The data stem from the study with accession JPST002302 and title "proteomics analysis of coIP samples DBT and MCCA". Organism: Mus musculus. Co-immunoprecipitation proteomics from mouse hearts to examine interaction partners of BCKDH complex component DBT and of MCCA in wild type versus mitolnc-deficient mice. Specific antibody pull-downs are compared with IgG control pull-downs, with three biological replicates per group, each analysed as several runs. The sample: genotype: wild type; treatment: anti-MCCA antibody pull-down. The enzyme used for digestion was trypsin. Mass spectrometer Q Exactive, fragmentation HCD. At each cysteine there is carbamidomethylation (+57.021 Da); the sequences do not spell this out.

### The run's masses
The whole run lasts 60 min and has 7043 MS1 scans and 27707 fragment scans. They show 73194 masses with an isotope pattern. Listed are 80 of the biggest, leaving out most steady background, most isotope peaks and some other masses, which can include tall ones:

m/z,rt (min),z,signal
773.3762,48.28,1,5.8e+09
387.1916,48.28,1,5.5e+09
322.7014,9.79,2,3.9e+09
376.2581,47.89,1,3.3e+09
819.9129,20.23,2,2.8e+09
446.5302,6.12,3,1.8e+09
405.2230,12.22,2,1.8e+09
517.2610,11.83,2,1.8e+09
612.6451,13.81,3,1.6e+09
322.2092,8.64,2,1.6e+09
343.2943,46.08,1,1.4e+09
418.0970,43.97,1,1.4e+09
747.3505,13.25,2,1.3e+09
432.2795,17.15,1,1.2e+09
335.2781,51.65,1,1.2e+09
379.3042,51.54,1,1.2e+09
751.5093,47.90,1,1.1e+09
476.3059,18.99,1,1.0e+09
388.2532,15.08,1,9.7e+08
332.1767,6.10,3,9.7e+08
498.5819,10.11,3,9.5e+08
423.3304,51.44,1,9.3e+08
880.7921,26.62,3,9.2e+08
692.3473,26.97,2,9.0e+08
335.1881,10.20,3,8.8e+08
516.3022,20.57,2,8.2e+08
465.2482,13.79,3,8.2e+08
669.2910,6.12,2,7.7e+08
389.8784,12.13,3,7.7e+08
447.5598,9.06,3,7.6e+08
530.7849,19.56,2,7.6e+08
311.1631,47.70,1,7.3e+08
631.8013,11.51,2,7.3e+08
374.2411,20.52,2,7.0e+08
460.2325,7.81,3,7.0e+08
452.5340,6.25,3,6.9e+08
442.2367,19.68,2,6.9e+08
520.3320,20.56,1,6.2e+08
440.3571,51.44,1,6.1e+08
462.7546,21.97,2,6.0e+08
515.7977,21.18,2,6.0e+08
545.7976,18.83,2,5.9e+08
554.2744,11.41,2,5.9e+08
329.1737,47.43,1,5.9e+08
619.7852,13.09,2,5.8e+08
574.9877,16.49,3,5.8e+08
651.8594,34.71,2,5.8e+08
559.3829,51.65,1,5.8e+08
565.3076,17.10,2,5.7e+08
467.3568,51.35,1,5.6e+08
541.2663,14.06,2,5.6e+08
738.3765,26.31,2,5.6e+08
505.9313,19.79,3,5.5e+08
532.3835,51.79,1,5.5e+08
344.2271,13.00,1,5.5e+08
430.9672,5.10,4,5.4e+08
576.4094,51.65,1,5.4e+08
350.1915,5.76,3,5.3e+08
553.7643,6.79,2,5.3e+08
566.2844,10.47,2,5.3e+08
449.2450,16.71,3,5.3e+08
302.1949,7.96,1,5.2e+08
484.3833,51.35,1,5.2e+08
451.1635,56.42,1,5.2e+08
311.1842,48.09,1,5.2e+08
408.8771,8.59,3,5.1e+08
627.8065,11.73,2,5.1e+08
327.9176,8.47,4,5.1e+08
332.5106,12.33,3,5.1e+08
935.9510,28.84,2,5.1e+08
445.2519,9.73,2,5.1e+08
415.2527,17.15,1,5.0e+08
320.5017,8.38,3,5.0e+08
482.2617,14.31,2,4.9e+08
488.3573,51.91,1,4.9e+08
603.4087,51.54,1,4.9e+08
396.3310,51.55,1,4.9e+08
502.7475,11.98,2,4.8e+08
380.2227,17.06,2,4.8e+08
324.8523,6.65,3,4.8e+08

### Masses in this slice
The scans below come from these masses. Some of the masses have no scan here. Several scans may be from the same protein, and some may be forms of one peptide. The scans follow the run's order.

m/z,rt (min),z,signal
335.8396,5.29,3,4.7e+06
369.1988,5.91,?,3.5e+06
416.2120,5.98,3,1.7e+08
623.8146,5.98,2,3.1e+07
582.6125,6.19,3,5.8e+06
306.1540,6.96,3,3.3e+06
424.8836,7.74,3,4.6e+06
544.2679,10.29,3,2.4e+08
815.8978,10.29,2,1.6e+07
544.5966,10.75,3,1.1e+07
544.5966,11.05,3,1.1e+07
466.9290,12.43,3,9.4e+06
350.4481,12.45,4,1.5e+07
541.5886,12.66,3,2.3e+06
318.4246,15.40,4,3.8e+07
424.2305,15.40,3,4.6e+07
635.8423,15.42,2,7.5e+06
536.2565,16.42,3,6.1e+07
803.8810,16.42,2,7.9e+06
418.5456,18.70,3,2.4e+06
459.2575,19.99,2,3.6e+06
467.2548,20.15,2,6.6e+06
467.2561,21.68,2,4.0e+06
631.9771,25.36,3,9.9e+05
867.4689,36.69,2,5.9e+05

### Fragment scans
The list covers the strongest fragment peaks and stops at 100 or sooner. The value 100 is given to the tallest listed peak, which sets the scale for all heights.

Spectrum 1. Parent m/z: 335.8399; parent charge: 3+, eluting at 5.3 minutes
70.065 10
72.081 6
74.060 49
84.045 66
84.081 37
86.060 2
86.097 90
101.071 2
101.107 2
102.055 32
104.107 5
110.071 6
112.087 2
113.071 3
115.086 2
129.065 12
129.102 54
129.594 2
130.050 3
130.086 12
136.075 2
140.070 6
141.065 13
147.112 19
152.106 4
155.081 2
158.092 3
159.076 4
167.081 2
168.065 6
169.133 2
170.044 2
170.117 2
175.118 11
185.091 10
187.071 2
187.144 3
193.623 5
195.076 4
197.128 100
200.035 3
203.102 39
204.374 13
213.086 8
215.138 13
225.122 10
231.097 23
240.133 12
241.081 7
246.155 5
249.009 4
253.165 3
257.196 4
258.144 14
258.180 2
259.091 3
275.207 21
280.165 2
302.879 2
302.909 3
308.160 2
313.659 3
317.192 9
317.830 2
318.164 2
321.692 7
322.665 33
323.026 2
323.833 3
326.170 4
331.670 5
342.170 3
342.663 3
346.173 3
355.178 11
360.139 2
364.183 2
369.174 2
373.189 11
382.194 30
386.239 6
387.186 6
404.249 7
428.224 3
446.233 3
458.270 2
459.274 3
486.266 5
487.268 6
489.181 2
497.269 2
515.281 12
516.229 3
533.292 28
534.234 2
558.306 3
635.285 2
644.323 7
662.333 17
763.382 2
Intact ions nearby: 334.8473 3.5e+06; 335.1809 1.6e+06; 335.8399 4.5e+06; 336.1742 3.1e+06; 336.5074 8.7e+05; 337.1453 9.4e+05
Ion assignments: 74.060: y1^2; 84.045: E-H2O immonium; 84.081: K-NH3 immonium; 86.097: L/I immonium; 101.107: K immonium; 102.055: a1; 129.102: y1-H2O; 129.594: y2-NH3^2; 130.086: y1-NH3; 147.112: y1; 193.623: y3-H2O^2; 203.102: int(TE-CO); 213.086: int(TE-H2O); 215.138: a2; 225.122: b2-H2O; 231.097: int(TE); 241.081: int(EE-H2O); 257.196: y2-H2O; 258.144: y4-H2O^2; 258.180: y2-NH3; 259.091: int(EE); 275.207: y2; 322.665: y5-H2O^2; 326.170: b3-H2O; 331.670: y5^2; 360.139: int(TEE); 369.174: int(EEK-H2O); 373.189: y6-H2O^2; 382.194: y6^2; 386.239: y3-H2O; 387.186: int(EEK); 404.249: y3; 489.181: int(TEEE); 515.281: y4-H2O; 516.229: int(EEEK); 533.292: y4; 644.323: y5-H2O; 662.333: y5; 763.382: y6
Peptide call: ELTEEEKK (0.99)

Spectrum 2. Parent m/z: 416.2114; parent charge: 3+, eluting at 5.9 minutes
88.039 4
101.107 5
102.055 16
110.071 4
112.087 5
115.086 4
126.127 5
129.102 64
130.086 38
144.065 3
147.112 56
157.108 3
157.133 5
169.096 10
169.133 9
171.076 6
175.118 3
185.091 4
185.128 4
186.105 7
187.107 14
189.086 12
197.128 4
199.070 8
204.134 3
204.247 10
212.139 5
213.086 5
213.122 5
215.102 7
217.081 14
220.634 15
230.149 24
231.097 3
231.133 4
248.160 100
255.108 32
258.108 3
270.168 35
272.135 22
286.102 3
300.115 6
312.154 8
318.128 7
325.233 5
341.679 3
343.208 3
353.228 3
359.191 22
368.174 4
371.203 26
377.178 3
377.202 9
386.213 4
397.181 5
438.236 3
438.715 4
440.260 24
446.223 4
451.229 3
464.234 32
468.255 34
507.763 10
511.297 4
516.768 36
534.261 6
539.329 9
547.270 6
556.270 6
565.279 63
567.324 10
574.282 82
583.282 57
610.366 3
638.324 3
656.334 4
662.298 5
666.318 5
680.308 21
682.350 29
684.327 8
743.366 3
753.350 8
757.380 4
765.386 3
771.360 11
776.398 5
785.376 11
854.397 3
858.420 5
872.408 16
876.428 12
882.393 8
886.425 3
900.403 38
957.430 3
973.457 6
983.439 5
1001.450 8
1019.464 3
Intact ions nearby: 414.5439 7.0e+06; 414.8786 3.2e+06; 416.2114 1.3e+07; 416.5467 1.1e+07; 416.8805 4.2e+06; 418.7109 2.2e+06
Ion assignments: 88.039: D immonium; 101.107: K immonium; 102.055: E immonium; 112.087: R-NH3 immonium; 129.102: y1-H2O; 130.086: y1-NH3; 147.112: y1; 169.133: int(PV-CO); 171.076: int(TS-H2O); 186.105: b3^2; 187.107: a2; 189.086: int(TS); 197.128: int(PV); 199.070: int(DT-H2O); 213.086: int(ET-H2O); 215.102: b2; 217.081: int(DT); 230.149: y2-H2O; 231.097: int(ET); 231.133: y2-NH3; 248.160: y2; 272.135: int(DR); 300.115: int(TSE-H2O); 312.154: int(PVD); 318.128: int(TSE); 341.679: b6^2; 343.208: a3; 353.228: int(RPV); 359.191: y3-H2O; 371.203: b3; 377.202: y3; 438.715: y8^2; 440.260: a4; 446.223: y4-H2O; 451.229: b4-NH3; 464.234: y4; 468.255: b4; 507.763: y9-H2O^2; 516.768: y9^2; 539.329: a5; 547.270: y5-H2O; 565.279: y5; 567.324: b5; 574.282: y10^2; 662.298: y6-H2O; 680.308: y6; 682.350: b6; 765.386: b7-H2O; 858.420: y8-H2O; 876.428: y8
Peptide call: VDRPVDTSETK (0.99)

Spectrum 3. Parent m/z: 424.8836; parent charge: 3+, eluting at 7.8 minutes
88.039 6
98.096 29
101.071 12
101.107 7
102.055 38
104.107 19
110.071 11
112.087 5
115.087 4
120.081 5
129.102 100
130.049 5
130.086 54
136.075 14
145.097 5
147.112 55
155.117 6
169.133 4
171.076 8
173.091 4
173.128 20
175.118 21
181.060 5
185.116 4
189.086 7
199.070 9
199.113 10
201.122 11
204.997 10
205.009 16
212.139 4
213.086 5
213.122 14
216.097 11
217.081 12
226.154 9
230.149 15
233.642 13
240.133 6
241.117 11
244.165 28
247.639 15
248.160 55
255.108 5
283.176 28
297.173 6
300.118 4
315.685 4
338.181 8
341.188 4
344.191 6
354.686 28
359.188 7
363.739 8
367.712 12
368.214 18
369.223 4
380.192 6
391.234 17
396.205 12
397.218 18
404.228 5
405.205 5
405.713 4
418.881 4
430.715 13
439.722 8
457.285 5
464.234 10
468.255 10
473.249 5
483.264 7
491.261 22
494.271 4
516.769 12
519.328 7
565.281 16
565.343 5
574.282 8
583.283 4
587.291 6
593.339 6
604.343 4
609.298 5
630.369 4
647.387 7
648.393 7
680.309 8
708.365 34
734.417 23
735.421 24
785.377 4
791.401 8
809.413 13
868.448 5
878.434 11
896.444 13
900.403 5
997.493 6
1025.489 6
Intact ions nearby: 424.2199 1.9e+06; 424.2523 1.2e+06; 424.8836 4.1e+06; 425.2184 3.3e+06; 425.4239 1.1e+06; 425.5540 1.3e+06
Relative to scan 2, the neutral mass is about 26.02 Da heavier. Shared peaks include scan 2's y1, y2, y4, y5, y6, y9^2 and y10^2. Shifted by that mass, divided by the ion's charge: scan 2's b2 to 241.117, b3 to 397.218, b3^2 to 199.113, b4 to 494.271, b5 to 593.339.
Ion assignments: 88.039: D immonium; 98.096: a1; 101.107: K immonium; 102.055: E immonium; 112.087: R-NH3 immonium; 129.102: y1-H2O; 130.086: y1-NH3; 147.112: y1; 171.076: int(TS-H2O); 189.086: int(TS); 199.070: int(DT-H2O); 199.113: b3^2; 213.122: a2; 217.081: int(DT); 230.149: y2-H2O; 241.117: b2; 247.639: b4^2; 248.160: y2; 297.173: b5^2; 354.686: b6^2; 359.188: y3-H2O; 369.223: a3; 380.192: b3-NH3; 396.205: b7-H2O^2; 397.218: b3; 418.881: parent-H2O^3; 439.722: b8-H2O^2; 464.234: y4; 468.255: int(DRPV); 494.271: b4; 516.769: y9^2; 565.281: y5; 565.343: a5; 574.282: y10^2; 593.339: b5; 680.309: y6; 708.365: b6; 791.401: b7-H2O; 809.413: b7; 868.448: a8; 878.434: b8-H2O; 896.444: b8; 997.493: a9; 1025.489: b9
Peptide call: [Delta:H(2)C(2)]-VDRPVDTSETK (0.85)

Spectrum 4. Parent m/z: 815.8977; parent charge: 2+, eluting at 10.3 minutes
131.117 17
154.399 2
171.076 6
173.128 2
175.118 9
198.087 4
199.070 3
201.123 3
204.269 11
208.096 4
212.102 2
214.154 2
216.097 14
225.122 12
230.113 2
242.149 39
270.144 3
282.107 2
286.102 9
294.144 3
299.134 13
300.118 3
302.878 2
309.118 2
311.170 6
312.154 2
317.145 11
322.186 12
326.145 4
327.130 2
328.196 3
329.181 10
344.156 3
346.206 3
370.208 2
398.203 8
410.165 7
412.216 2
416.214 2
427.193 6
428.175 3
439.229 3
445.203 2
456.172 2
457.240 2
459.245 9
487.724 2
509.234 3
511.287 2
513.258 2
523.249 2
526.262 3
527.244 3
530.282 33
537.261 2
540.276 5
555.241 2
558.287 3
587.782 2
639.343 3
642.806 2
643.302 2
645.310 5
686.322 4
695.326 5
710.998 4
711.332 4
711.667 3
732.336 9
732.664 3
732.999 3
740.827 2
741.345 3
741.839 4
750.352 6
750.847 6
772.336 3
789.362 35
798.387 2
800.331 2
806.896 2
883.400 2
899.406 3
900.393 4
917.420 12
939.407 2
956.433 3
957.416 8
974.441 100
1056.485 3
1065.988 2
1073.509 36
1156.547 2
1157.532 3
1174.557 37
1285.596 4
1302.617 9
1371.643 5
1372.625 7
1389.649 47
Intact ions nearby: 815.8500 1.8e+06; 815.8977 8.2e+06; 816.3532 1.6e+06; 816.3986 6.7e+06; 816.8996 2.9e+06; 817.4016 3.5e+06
Ion assignments: 173.128: int(TV-CO); 175.118: y1; 198.087: int(QS-H2O); 201.123: int(TV); 212.102: int(QT-H2O); 214.154: a2; 216.097: int(QS); 225.122: b2-NH3; 230.113: int(QT); 242.149: b2; 299.134: int(SQT-H2O); 311.170: b3-H2O; 312.154: b3-NH3; 317.145: int(SQT); 322.186: y2; 326.145: int(QSQ-H2O); 329.181: b3; 344.156: int(QSQ); 416.214: int(SQTV); 439.229: b4-H2O; 445.203: int(QSQT); 457.240: b4; 459.245: y3; 487.724: y9^2; 513.258: y4-NH3; 530.282: y4; 537.261: y10^2; 540.276: b5-H2O; 558.287: b5; 587.782: y11^2; 639.343: b6-H2O; 642.806: y12-H2O^2; 643.302: y12-NH3^2; 645.310: y5; 686.322: y13-H2O^2; 695.326: y13^2; 732.336: y6; 750.352: y14-H2O^2; 750.847: y14-NH3^2; 772.336: y7-NH3; 789.362: y7; 806.896: parent-H2O^2; 899.406: y8-H2O; 900.393: y8-NH3; 917.420: y8; 956.433: y9-H2O; 957.416: y9-NH3; 974.441: y9; 1056.485: y10-NH3; 1073.509: y10; 1156.547: y11-H2O; 1157.532: y11-NH3; 1174.557: y11; 1285.596: y12-NH3; 1302.617: y12; 1371.643: y13-H2O; 1372.625: y13-NH3; 1389.649: y13
Peptide call: IQSQTVGQGSDAHFR (0.99)

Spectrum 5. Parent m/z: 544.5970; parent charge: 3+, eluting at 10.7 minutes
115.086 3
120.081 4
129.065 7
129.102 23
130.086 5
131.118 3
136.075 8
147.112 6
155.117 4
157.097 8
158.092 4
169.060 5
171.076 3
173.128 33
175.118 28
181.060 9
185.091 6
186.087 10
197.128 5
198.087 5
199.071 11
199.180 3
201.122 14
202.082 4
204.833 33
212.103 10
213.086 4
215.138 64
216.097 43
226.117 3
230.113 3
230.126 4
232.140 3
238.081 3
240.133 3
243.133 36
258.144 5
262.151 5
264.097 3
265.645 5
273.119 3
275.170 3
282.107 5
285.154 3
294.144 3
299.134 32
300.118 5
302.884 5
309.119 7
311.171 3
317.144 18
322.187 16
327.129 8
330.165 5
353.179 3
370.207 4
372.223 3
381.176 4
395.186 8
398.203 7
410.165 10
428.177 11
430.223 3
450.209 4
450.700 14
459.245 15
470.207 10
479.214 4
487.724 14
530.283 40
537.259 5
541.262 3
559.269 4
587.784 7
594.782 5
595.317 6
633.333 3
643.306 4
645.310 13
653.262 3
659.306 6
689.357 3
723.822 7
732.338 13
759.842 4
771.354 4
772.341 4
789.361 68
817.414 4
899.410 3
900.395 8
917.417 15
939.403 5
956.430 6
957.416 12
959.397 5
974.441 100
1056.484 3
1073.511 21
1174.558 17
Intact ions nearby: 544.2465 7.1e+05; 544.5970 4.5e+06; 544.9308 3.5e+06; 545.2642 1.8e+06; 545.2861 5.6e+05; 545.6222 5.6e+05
Relative to scan 4, this peptide measures about 0.99 Da heavier. The peaks in common include that scan's y7, y8, y9, y9^2, y10, y10^2, y11 and y11^2. Shifted by that mass: that scan's b2 to 243.133, b3 to 330.165, b5 to 559.269.
Ion assignments: 120.081: F immonium; 129.102: int(VG-CO); 157.097: int(VG); 158.092: y1-NH3; 173.128: int(TV-CO); 175.118: y1; 186.087: int(GQ); 198.087: int(SQ-H2O); 201.122: int(TV); 212.103: int(QT-H2O); 215.138: a2; 216.097: int(SQ); 230.113: int(QT); 230.126: y3^2; 240.133: int(TVG-H2O); 243.133: b2; 258.144: int(TVG); 265.645: y4^2; 273.119: int(QGS); 285.154: int(VGQ); 299.134: int(SQT-H2O); 317.144: int(SQT); 322.187: y2; 330.165: b3; 395.186: y7^2; 450.209: y8-H2O^2; 450.700: y8-NH3^2; 459.245: y3; 479.214: y9-NH3^2; 487.724: y9^2; 530.283: y4; 537.259: y10^2; 541.262: b5-H2O; 559.269: b5; 587.784: y11^2; 645.310: y5; 732.338: y6; 759.842: y14^2; 771.354: y7-H2O; 772.341: y7-NH3; 789.361: y7; 899.410: y8-H2O; 900.395: y8-NH3; 917.417: y8; 956.430: y9-H2O; 957.416: y9-NH3; 974.441: y9; 1056.484: y10-NH3; 1073.511: y10; 1174.558: y11
Peptide call: IQ[Deamidated]SQTVGQGSDAHFR (0.98)

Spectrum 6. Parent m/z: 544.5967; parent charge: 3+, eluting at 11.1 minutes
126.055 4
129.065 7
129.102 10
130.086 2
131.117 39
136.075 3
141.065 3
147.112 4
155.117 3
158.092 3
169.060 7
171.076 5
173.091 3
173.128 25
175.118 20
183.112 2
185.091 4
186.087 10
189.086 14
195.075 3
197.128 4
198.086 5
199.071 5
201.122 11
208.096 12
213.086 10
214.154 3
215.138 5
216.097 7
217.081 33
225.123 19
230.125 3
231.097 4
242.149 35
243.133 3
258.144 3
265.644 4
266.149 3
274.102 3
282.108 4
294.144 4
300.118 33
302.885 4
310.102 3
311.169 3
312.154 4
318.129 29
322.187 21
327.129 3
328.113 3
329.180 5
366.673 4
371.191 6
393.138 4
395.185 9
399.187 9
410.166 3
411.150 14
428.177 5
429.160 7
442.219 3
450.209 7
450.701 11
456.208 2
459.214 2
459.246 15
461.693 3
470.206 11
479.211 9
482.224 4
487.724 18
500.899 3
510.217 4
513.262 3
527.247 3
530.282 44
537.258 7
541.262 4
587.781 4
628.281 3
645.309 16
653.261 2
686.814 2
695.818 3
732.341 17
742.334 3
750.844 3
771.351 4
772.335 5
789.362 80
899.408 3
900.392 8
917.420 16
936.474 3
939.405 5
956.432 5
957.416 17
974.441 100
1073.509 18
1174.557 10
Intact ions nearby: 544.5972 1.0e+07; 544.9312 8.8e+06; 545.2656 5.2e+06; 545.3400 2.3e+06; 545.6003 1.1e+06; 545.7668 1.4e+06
The same precursor as scan 5 and at about the same time. A modification may sit on another residue here, which would move the fragments between the two sites. Shared peaks include scan 5's y7^2, y8, y9, y9^2, y10, y10^2, y11 and y11^2.
Ion assignments: 158.092: y1-NH3; 173.128: int(TV-CO); 175.118: y1; 183.112: int(TV-H2O); 186.087: int(GQ); 189.086: int(SQ[Deamidated]-CO); 198.086: int(QS-H2O); 199.071: int(SQ[Deamidated]-H2O); 201.122: int(TV); 213.086: int(Q[Deamidated]T-H2O); 214.154: a2; 216.097: int(QS); 217.081: int(SQ[Deamidated]); 225.123: b2-NH3; 230.125: y3^2; 231.097: int(Q[Deamidated]T); 242.149: b2; 258.144: int(TVG); 265.644: y4^2; 274.102: int(SDA); 300.118: int(SQ[Deamidated]T-H2O); 311.169: b3-H2O; 312.154: b3-NH3; 318.129: int(SQ[Deamidated]T); 322.187: y2; 329.180: b3; 366.673: y6^2; 395.185: y7^2; 442.219: y3-NH3; 450.209: y8-H2O^2; 450.701: y8-NH3^2; 459.214: y8^2; 459.246: y3; 479.211: y9-NH3^2; 487.724: y9^2; 530.282: y4; 537.258: y10^2; 541.262: b5-H2O; 587.781: y11^2; 628.281: y5-NH3; 645.309: y5; 686.814: y13-H2O^2; 695.818: y13^2; 732.341: y6; 750.844: y14-H2O^2; 771.351: y7-H2O; 772.335: y7-NH3; 789.362: y7; 899.408: y8-H2O; 900.392: y8-NH3; 917.420: y8; 956.432: y9-H2O; 957.416: y9-NH3; 974.441: y9; 1073.509: y10; 1174.557: y11
Peptide call: IQSQ[Deamidated]TVGQGSDAHFR (0.98)

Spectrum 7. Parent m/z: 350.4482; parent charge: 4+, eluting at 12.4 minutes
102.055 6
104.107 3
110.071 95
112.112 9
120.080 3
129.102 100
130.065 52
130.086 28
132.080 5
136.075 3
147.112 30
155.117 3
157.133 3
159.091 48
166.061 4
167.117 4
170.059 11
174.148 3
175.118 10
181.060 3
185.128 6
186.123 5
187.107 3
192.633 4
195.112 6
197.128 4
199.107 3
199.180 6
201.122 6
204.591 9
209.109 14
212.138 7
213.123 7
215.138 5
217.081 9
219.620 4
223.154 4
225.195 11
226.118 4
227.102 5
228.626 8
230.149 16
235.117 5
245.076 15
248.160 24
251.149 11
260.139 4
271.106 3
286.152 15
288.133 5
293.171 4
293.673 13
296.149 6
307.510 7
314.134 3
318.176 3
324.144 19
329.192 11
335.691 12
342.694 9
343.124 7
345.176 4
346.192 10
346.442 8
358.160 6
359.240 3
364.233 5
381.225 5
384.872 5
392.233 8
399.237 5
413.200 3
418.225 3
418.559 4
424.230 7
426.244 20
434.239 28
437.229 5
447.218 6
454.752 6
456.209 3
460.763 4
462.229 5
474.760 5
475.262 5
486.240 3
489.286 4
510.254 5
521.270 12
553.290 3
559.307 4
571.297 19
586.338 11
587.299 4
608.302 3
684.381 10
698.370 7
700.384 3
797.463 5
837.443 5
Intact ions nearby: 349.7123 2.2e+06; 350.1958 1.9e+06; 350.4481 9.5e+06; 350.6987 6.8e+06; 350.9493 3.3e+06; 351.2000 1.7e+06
Ion assignments: 102.055: E immonium; 110.071: H immonium; 129.102: y1-H2O; 130.086: y1-NH3; 147.112: y1; 159.091: W immonium; 209.109: y3-NH3^2; 212.138: b2-H2O; 213.123: b2-NH3; 217.081: int(DE-CO); 223.154: int(LH-CO); 228.626: b4-NH3^2; 230.149: b2; 245.076: int(DE); 248.160: y2; 251.149: int(LH); 260.139: int(WT-CO); 286.152: y4^2; 288.133: int(WT); 296.149: int(HW-CO); 324.144: int(HW); 342.694: y5^2; 345.176: int(TKD); 346.192: parent-NH3^4; 346.442: parent-NH3^4 iso1; 358.160: int(DEL); 364.233: int(LLH); 399.237: y6^2; 418.225: b10^3; 418.559: b10^3 iso1; 424.230: y10^3; 434.239: y3; 437.229: int(LHW); 454.752: y7-H2O^2; 474.760: b8-NH3^2; 475.262: b8-NH3^2 iso1; 521.270: y8^2; 553.290: y4-H2O; 571.297: y4; 684.381: y5; 698.370: b6-NH3; 797.463: y6
Peptide call: KTKDELLHWTK (0.99)

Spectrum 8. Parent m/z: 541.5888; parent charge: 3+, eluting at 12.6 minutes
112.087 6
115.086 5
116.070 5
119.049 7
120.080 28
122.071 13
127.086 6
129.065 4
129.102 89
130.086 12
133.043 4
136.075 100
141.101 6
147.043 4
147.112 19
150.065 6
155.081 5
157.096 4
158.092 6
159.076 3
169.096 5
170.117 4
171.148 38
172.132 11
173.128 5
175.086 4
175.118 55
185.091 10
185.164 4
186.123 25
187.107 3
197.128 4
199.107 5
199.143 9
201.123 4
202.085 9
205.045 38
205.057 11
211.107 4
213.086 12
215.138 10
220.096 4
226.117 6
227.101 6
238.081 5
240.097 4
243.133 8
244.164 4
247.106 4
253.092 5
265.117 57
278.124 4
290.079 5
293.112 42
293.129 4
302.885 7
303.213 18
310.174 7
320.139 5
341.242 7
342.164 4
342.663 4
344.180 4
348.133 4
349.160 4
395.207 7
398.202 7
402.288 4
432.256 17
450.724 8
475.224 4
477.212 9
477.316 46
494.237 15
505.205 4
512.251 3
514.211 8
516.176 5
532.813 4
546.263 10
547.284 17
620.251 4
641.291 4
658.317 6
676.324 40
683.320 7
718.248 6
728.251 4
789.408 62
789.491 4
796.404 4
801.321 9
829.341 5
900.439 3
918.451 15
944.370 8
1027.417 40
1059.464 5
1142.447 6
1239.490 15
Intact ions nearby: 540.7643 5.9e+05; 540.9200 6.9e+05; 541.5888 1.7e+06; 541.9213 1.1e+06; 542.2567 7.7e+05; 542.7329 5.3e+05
Ion assignments: 129.102: y1-H2O; 130.086: y1-NH3; 133.043: C(cam) immonium; 136.075: Y immonium; 147.112: y1; 171.148: a2; 199.143: b2; 310.174: y2; 398.202: int(GKPD); 494.237: y3-H2O; 505.205: y7-H2O^2; 512.251: y3; 514.211: y7^2; 516.176: int(PECE); 620.251: y9^2; 641.291: y4; 718.248: int(PECEW[Oxidation]); 728.251: int(PDPECE); 801.321: y5; 1027.417: y7; 1142.447: y8; 1239.490: y9
Peptide call: VVGKPDPECEW[Oxidation]YK (0.75)

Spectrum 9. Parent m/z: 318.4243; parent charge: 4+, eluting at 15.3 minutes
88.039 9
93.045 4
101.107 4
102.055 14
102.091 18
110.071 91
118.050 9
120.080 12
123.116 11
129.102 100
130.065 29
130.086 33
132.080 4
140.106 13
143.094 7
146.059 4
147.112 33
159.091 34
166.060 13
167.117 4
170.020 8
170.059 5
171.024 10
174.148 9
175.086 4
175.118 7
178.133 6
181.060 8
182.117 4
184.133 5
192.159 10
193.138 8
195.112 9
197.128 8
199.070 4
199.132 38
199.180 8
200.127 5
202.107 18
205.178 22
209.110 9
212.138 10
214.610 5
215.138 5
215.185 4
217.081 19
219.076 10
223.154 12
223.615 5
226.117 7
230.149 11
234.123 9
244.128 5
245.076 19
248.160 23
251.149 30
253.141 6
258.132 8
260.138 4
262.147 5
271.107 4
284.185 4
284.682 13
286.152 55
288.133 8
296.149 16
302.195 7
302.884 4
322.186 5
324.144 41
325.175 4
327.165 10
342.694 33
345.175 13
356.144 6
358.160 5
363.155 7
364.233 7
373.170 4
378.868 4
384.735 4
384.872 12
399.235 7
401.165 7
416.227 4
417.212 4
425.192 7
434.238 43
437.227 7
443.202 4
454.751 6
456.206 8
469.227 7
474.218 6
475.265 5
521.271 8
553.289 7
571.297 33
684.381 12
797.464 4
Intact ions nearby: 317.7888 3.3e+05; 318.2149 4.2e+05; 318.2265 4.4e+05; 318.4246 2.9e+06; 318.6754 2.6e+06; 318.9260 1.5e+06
Compared with scan 7, this peptide measures about 128.10 Da lighter. Shared peaks include scan 7's y3, y4, y4^2, y5, y5^2, y6, y6^2 and y8^2.
Ion assignments: 88.039: D immonium; 101.107: K immonium; 102.055: E immonium; 110.071: H immonium; 129.102: y1-H2O; 130.086: y1-NH3; 147.112: y1; 159.091: W immonium; 209.110: y3-NH3^2; 212.138: b2-H2O; 230.149: b2; 248.160: y2; 286.152: y4^2; 327.165: b3-H2O; 342.694: y5^2; 345.175: b3; 358.160: int(DEL); 364.233: int(LLH); 373.170: int(KDE); 399.235: y6^2; 416.227: y3-H2O; 417.212: y3-NH3; 425.192: int(HWT); 434.238: y3; 437.227: int(LHW); 454.751: y7-H2O^2; 456.206: b4-H2O; 474.218: b4; 521.271: y8^2; 553.289: y4-H2O; 571.297: y4; 684.381: y5; 797.464: y6
Peptide call: TKDELLHWTK (0.99)

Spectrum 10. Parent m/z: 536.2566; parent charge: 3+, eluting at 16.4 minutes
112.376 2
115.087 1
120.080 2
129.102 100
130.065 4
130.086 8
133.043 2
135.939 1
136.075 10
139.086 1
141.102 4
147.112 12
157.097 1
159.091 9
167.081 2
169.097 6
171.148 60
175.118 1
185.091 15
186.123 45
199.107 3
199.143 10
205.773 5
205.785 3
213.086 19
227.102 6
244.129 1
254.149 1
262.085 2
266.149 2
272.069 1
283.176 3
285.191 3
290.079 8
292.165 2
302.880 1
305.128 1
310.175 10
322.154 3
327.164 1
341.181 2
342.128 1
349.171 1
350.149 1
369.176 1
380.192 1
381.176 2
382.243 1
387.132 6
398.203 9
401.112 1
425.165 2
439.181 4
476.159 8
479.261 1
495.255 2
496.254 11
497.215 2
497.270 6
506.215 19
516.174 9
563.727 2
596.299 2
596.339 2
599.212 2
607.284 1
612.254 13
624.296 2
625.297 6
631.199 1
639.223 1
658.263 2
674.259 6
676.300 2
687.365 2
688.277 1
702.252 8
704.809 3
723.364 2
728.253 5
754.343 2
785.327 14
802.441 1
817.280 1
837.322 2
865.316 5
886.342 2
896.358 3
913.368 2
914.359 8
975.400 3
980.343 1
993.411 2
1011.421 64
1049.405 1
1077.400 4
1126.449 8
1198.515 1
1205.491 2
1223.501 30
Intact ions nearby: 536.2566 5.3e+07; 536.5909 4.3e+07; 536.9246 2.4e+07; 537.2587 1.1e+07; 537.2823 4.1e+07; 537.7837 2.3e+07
Ion assignments: 129.102: y1-H2O; 130.086: y1-NH3; 133.043: C(cam) immonium; 136.075: Y immonium; 147.112: y1; 157.097: int(VG); 159.091: W immonium; 171.148: a2; 185.091: int(PD-CO); 186.123: int(GK); 199.107: int(PE-CO); 199.143: b2; 213.086: int(PD); 227.102: int(PE); 262.085: int(EC-CO); 272.069: int(EC-H2O); 283.176: int(GKP); 285.191: int(VGK); 290.079: int(EC); 292.165: y2-H2O; 310.175: y2; 322.154: int(WY-CO); 341.181: int(KPD); 342.128: int(DPE); 350.149: int(WY); 382.243: int(VGKP); 387.132: int(PEC); 398.203: int(GKPD); 439.181: int(PDPE); 476.159: int(CEW); 496.254: y3; 506.215: y7^2; 516.174: int(PECE); 563.727: y8^2; 596.339: b6; 599.212: int(PDPEC); 607.284: y4-H2O; 612.254: y9^2; 625.297: y4; 639.223: int(CEWY); 676.300: y10^2; 702.252: int(PECEW); 704.809: y11^2; 728.253: int(PDPECE); 754.343: y12^2; 785.327: y5; 865.316: int(PECEWY); 896.358: y6-H2O; 993.411: y7-H2O; 1011.421: y7; 1126.449: y8; 1205.491: y9-H2O; 1223.501: y9
Peptide call: VVGKPDPECEWYK (0.99)

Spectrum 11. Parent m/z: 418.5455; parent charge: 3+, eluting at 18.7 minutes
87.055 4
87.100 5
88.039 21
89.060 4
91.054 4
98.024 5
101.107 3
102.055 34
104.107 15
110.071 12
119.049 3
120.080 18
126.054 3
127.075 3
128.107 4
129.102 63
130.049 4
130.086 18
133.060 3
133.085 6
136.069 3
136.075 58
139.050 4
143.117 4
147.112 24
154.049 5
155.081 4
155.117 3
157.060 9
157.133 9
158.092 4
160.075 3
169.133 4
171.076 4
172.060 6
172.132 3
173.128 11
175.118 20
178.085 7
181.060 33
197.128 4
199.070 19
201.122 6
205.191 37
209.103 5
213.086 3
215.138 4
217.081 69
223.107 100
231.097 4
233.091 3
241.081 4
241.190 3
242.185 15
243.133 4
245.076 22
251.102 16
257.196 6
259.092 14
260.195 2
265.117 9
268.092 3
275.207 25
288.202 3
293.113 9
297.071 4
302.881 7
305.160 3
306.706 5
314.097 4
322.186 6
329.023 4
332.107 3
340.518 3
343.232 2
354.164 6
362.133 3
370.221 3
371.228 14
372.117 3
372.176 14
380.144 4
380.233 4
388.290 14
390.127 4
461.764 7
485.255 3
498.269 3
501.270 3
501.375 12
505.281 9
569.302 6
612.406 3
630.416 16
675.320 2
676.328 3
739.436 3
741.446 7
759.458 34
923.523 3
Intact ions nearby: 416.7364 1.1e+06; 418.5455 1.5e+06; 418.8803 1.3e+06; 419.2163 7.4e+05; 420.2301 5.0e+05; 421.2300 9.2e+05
Ion assignments: 88.039: a1; 101.107: K immonium; 102.055: E immonium; 129.102: y1-H2O; 130.086: y1-NH3; 136.075: Y immonium; 147.112: y1; 217.081: a2; 245.076: b2; 257.196: y2-H2O; 275.207: y2; 306.706: y5-H2O^2; 314.097: b3-H2O; 332.107: b3; 354.164: int(EEL-H2O); 362.133: int(ESY-H2O); 371.228: y6-H2O^2; 372.176: int(EEL); 380.144: int(ESY); 380.233: y6^2; 388.290: y3; 461.764: y7^2; 501.375: y4; 505.281: y8^2; 612.406: y5-H2O; 630.416: y5; 741.446: y6-H2O; 759.458: y6
Peptide call: DESYEELLKK (0.99)

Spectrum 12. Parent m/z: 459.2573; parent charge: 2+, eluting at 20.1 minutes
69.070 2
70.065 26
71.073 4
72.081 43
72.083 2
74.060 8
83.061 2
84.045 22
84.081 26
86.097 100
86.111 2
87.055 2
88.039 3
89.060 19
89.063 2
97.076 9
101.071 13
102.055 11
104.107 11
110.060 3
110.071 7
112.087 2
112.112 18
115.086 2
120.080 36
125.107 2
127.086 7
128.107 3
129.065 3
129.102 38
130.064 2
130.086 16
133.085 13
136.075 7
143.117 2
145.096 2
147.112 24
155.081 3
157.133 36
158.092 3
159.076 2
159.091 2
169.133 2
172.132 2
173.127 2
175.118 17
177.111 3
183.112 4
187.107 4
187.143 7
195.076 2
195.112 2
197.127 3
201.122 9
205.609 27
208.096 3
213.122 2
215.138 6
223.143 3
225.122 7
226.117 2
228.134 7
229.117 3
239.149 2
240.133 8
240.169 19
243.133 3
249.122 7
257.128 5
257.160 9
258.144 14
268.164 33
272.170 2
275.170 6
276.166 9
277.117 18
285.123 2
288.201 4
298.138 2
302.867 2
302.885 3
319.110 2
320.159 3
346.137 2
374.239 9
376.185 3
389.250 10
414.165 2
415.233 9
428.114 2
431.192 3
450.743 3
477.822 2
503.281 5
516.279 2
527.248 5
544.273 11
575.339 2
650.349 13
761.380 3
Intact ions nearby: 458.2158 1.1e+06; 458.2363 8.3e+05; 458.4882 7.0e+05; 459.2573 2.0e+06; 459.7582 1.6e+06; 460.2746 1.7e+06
Ion assignments: 72.081: V immonium; 84.045: E-H2O immonium; 84.081: K-NH3 immonium; 86.097: L/I immonium; 101.071: Q immonium; 102.055: E immonium; 112.112: a1; 120.080: F immonium; 129.102: y1-H2O; 130.086: y1-NH3; 147.112: y1; 201.122: int(EV-CO); 228.134: int(VQ); 229.117: int(EV); 240.169: a2; 249.122: int(FE-CO); 257.160: y2-H2O; 258.144: y2-NH3; 268.164: b2; 275.170: y2; 277.117: int(FE); 374.239: y3; 376.185: int(FEV); 415.233: b3; 450.743: parent-NH3^2; 503.281: y4; 516.279: a4; 527.248: b4-NH3; 544.273: b4; 650.349: y5; 761.380: y6-NH3
Peptide call: [Delta:H(2)C(2)]-LQFEVQK (0.90)

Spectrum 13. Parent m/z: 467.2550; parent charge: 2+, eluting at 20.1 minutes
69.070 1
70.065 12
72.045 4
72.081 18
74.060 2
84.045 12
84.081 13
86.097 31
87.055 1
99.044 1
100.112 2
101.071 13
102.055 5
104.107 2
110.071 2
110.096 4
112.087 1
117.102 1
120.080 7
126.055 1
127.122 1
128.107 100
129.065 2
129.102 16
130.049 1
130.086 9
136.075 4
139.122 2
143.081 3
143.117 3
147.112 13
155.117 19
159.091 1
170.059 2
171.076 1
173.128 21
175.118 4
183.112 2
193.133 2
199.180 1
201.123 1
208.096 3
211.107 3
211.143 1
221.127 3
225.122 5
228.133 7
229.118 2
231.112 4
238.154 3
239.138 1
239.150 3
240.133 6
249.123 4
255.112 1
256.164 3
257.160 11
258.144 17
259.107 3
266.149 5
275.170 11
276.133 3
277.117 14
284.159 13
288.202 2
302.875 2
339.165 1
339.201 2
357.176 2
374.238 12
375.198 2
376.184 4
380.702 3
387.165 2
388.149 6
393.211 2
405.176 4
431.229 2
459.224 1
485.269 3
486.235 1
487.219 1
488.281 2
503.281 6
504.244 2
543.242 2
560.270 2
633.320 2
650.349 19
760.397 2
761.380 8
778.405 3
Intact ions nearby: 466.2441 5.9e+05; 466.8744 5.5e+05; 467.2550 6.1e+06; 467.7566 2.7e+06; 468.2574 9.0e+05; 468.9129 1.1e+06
Relative to scan 12, this peptide measures about 16.00 Da heavier. Shared peaks include that scan's y1, y2, y3, y4 and y5. Shifted by that mass: that scan's b2 to 284.159, b3 to 431.229, b4 to 560.270.
Ion assignments: 72.081: V immonium; 84.045: E-H2O immonium; 84.081: K-NH3 immonium; 86.097: L/I immonium; 101.071: Q immonium; 102.055: E immonium; 120.080: F immonium; 128.107: a1; 129.102: y1-H2O; 130.086: y1-NH3; 147.112: y1; 201.123: int(EV-CO); 211.107: int(EV-H2O); 228.133: int(VQ); 229.118: int(EV); 249.123: int(FE-CO); 256.164: a2; 257.160: y2-H2O; 258.144: y2-NH3; 259.107: int(FE-H2O); 266.149: b2-H2O; 275.170: y2; 276.133: int(QF); 277.117: int(FE); 284.159: b2; 339.165: int(EVQ-H2O); 357.176: int(EVQ); 374.238: y3; 376.184: int(FEV); 380.702: y6-H2O^2; 387.165: int(QFE-H2O); 405.176: int(QFE); 431.229: b3; 485.269: y4-H2O; 503.281: y4; 504.244: int(QFEV); 543.242: b4-NH3; 560.270: b4; 633.320: y5-NH3; 650.349: y5; 760.397: y6-H2O; 761.380: y6-NH3; 778.405: y6
Peptide call: [Acetyl]-LQFEVQK (0.90)

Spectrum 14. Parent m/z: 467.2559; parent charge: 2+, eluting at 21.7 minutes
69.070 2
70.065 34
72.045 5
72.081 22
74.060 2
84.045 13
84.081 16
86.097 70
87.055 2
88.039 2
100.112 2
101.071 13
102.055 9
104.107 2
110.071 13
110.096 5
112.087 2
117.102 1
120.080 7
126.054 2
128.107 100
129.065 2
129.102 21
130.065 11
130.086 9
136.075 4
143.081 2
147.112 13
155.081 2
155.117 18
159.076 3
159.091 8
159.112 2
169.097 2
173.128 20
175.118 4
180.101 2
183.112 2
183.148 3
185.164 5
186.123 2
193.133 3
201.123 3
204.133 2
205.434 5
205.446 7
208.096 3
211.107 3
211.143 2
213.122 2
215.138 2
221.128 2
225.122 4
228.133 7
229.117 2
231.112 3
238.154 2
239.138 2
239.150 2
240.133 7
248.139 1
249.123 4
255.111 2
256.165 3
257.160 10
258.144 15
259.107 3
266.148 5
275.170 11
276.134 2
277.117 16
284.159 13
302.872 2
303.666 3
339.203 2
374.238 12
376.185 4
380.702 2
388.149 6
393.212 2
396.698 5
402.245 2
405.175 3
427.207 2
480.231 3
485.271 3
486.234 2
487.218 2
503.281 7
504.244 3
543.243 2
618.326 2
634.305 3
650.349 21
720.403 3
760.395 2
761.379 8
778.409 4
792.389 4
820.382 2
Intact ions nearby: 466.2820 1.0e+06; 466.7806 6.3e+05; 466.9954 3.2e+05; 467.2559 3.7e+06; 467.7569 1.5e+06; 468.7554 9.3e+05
The same precursor as scan 13, but 2 min later. Shared peaks include that scan's b2, y1, y2, y3, y4, y5 and y6.
Ion assignments: 72.081: V immonium; 84.045: E-H2O immonium; 84.081: K-NH3 immonium; 86.097: L/I immonium; 101.071: Q immonium; 102.055: E immonium; 120.080: F immonium; 128.107: a1; 129.102: y1-H2O; 130.086: y1-NH3; 147.112: y1; 201.123: int(EV-CO); 211.107: int(EV-H2O); 228.133: int(VQ); 229.117: int(EV); 248.139: int(QF-CO); 249.123: int(FE-CO); 256.165: a2; 257.160: y2-H2O; 258.144: y2-NH3; 259.107: int(FE-H2O); 266.148: b2-H2O; 275.170: y2; 276.134: int(QF); 277.117: int(FE); 284.159: b2; 374.238: y3; 376.185: int(FEV); 380.702: y6-H2O^2; 405.175: int(QFE); 485.271: y4-H2O; 503.281: y4; 504.244: int(QFEV); 543.243: b4-NH3; 650.349: y5; 760.395: y6-H2O; 761.379: y6-NH3; 778.409: y6
Peptide call: [Acetyl]-LQFEVQK (0.90)

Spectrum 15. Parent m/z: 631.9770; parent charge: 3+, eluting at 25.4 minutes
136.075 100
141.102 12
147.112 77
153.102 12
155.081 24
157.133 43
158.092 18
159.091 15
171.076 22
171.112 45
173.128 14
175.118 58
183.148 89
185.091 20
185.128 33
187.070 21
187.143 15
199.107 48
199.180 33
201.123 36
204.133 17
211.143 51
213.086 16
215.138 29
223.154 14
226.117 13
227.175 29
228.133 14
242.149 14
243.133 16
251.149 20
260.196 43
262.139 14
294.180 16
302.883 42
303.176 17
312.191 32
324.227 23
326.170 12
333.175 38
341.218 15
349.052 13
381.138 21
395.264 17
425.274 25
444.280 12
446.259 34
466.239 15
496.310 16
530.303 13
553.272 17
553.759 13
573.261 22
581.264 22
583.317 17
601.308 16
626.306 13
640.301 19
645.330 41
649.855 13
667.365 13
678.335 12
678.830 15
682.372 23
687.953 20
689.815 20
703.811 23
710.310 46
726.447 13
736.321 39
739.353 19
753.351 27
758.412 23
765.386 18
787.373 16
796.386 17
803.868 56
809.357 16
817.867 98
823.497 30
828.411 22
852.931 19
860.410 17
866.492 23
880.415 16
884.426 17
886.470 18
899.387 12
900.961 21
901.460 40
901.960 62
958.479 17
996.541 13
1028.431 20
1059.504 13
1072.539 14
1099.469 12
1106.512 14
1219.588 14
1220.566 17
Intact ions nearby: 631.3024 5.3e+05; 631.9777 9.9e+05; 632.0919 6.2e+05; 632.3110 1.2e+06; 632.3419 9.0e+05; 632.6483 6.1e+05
Ion assignments: nothing assigned
Peptide call: not identified

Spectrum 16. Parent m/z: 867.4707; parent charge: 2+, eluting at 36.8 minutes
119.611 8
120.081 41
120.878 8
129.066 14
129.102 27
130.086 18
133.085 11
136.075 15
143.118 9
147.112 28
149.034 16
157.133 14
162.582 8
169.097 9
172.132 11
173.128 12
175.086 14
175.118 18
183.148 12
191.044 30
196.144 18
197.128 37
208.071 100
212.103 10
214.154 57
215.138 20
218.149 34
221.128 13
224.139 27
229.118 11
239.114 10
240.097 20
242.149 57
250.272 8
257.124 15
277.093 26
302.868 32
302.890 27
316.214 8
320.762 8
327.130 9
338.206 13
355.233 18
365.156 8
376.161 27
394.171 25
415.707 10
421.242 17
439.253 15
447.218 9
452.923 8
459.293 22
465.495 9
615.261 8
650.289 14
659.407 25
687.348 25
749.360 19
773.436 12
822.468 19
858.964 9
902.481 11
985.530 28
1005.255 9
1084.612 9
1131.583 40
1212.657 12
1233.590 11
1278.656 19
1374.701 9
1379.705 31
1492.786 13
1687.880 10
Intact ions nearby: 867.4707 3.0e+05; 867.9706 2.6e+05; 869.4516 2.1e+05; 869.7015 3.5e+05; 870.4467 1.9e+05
Ion assignments: 120.081: F immonium; 129.102: y1-H2O; 130.086: y1-NH3; 147.112: y1; 214.154: a2; 218.149: y2; 224.139: b2-H2O; 242.149: b2; 338.206: b3-NH3; 355.233: b3; 439.253: b4-NH3; 773.436: y7; 902.481: y8; 1131.583: y10; 1278.656: y11; 1379.705: y12; 1492.786: y13
Peptide call: QLITFTQELQ[Deamidated]DVVAK (0.95)

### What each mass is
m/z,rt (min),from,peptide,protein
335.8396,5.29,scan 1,ELTEEEKK,Ttn
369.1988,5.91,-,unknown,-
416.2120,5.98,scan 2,VDRPVDTSETK,Ttn
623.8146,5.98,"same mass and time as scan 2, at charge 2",VDRPVDTSETK,Ttn
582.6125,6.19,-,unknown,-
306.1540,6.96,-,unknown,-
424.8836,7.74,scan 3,[Delta:H(2)C(2)]-VDRPVDTSETK,Ttn
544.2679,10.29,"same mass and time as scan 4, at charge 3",IQSQTVGQGSDAHFR,Ttn
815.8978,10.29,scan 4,IQSQTVGQGSDAHFR,Ttn
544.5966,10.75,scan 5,IQ[Deamidated]SQTVGQGSDAHFR,Ttn
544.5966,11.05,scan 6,IQSQ[Deamidated]TVGQGSDAHFR,Ttn
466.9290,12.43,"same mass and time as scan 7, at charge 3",KTKDELLHWTK,Ttn
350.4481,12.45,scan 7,KTKDELLHWTK,Ttn
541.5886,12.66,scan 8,VVGKPDPECEW[Oxidation]YK (uncertain),"Ttn, if the peptide is right"
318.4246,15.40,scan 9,TKDELLHWTK,Ttn
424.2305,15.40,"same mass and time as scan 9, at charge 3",TKDELLHWTK,Ttn
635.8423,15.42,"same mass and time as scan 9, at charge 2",TKDELLHWTK,Ttn
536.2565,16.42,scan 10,VVGKPDPECEWYK,Ttn
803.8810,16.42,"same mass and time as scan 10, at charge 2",VVGKPDPECEWYK,Ttn
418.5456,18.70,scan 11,DESYEELLKK,Ttn
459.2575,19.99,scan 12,[Delta:H(2)C(2)]-LQFEVQK,Ttn
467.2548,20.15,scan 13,[Acetyl]-LQFEVQK,Ttn
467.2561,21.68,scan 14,[Acetyl]-LQFEVQK,Ttn
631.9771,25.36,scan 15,unknown,-
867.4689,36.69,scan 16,QLITFTQELQ[Deamidated]DVVAK,Ttn

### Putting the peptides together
- Scans 1, 2, 3, 4, 5, 6, 7, 9, 10, 11, 12, 13, 14 and 16: 9 peptides of Titin (Ttn, A2ASS6). These scans cover residues 1963-1980, 2030-2057, 2090-2104, 2107-2119 and 2178-2192 of its 35213 residues. Scan 8 may belong here too.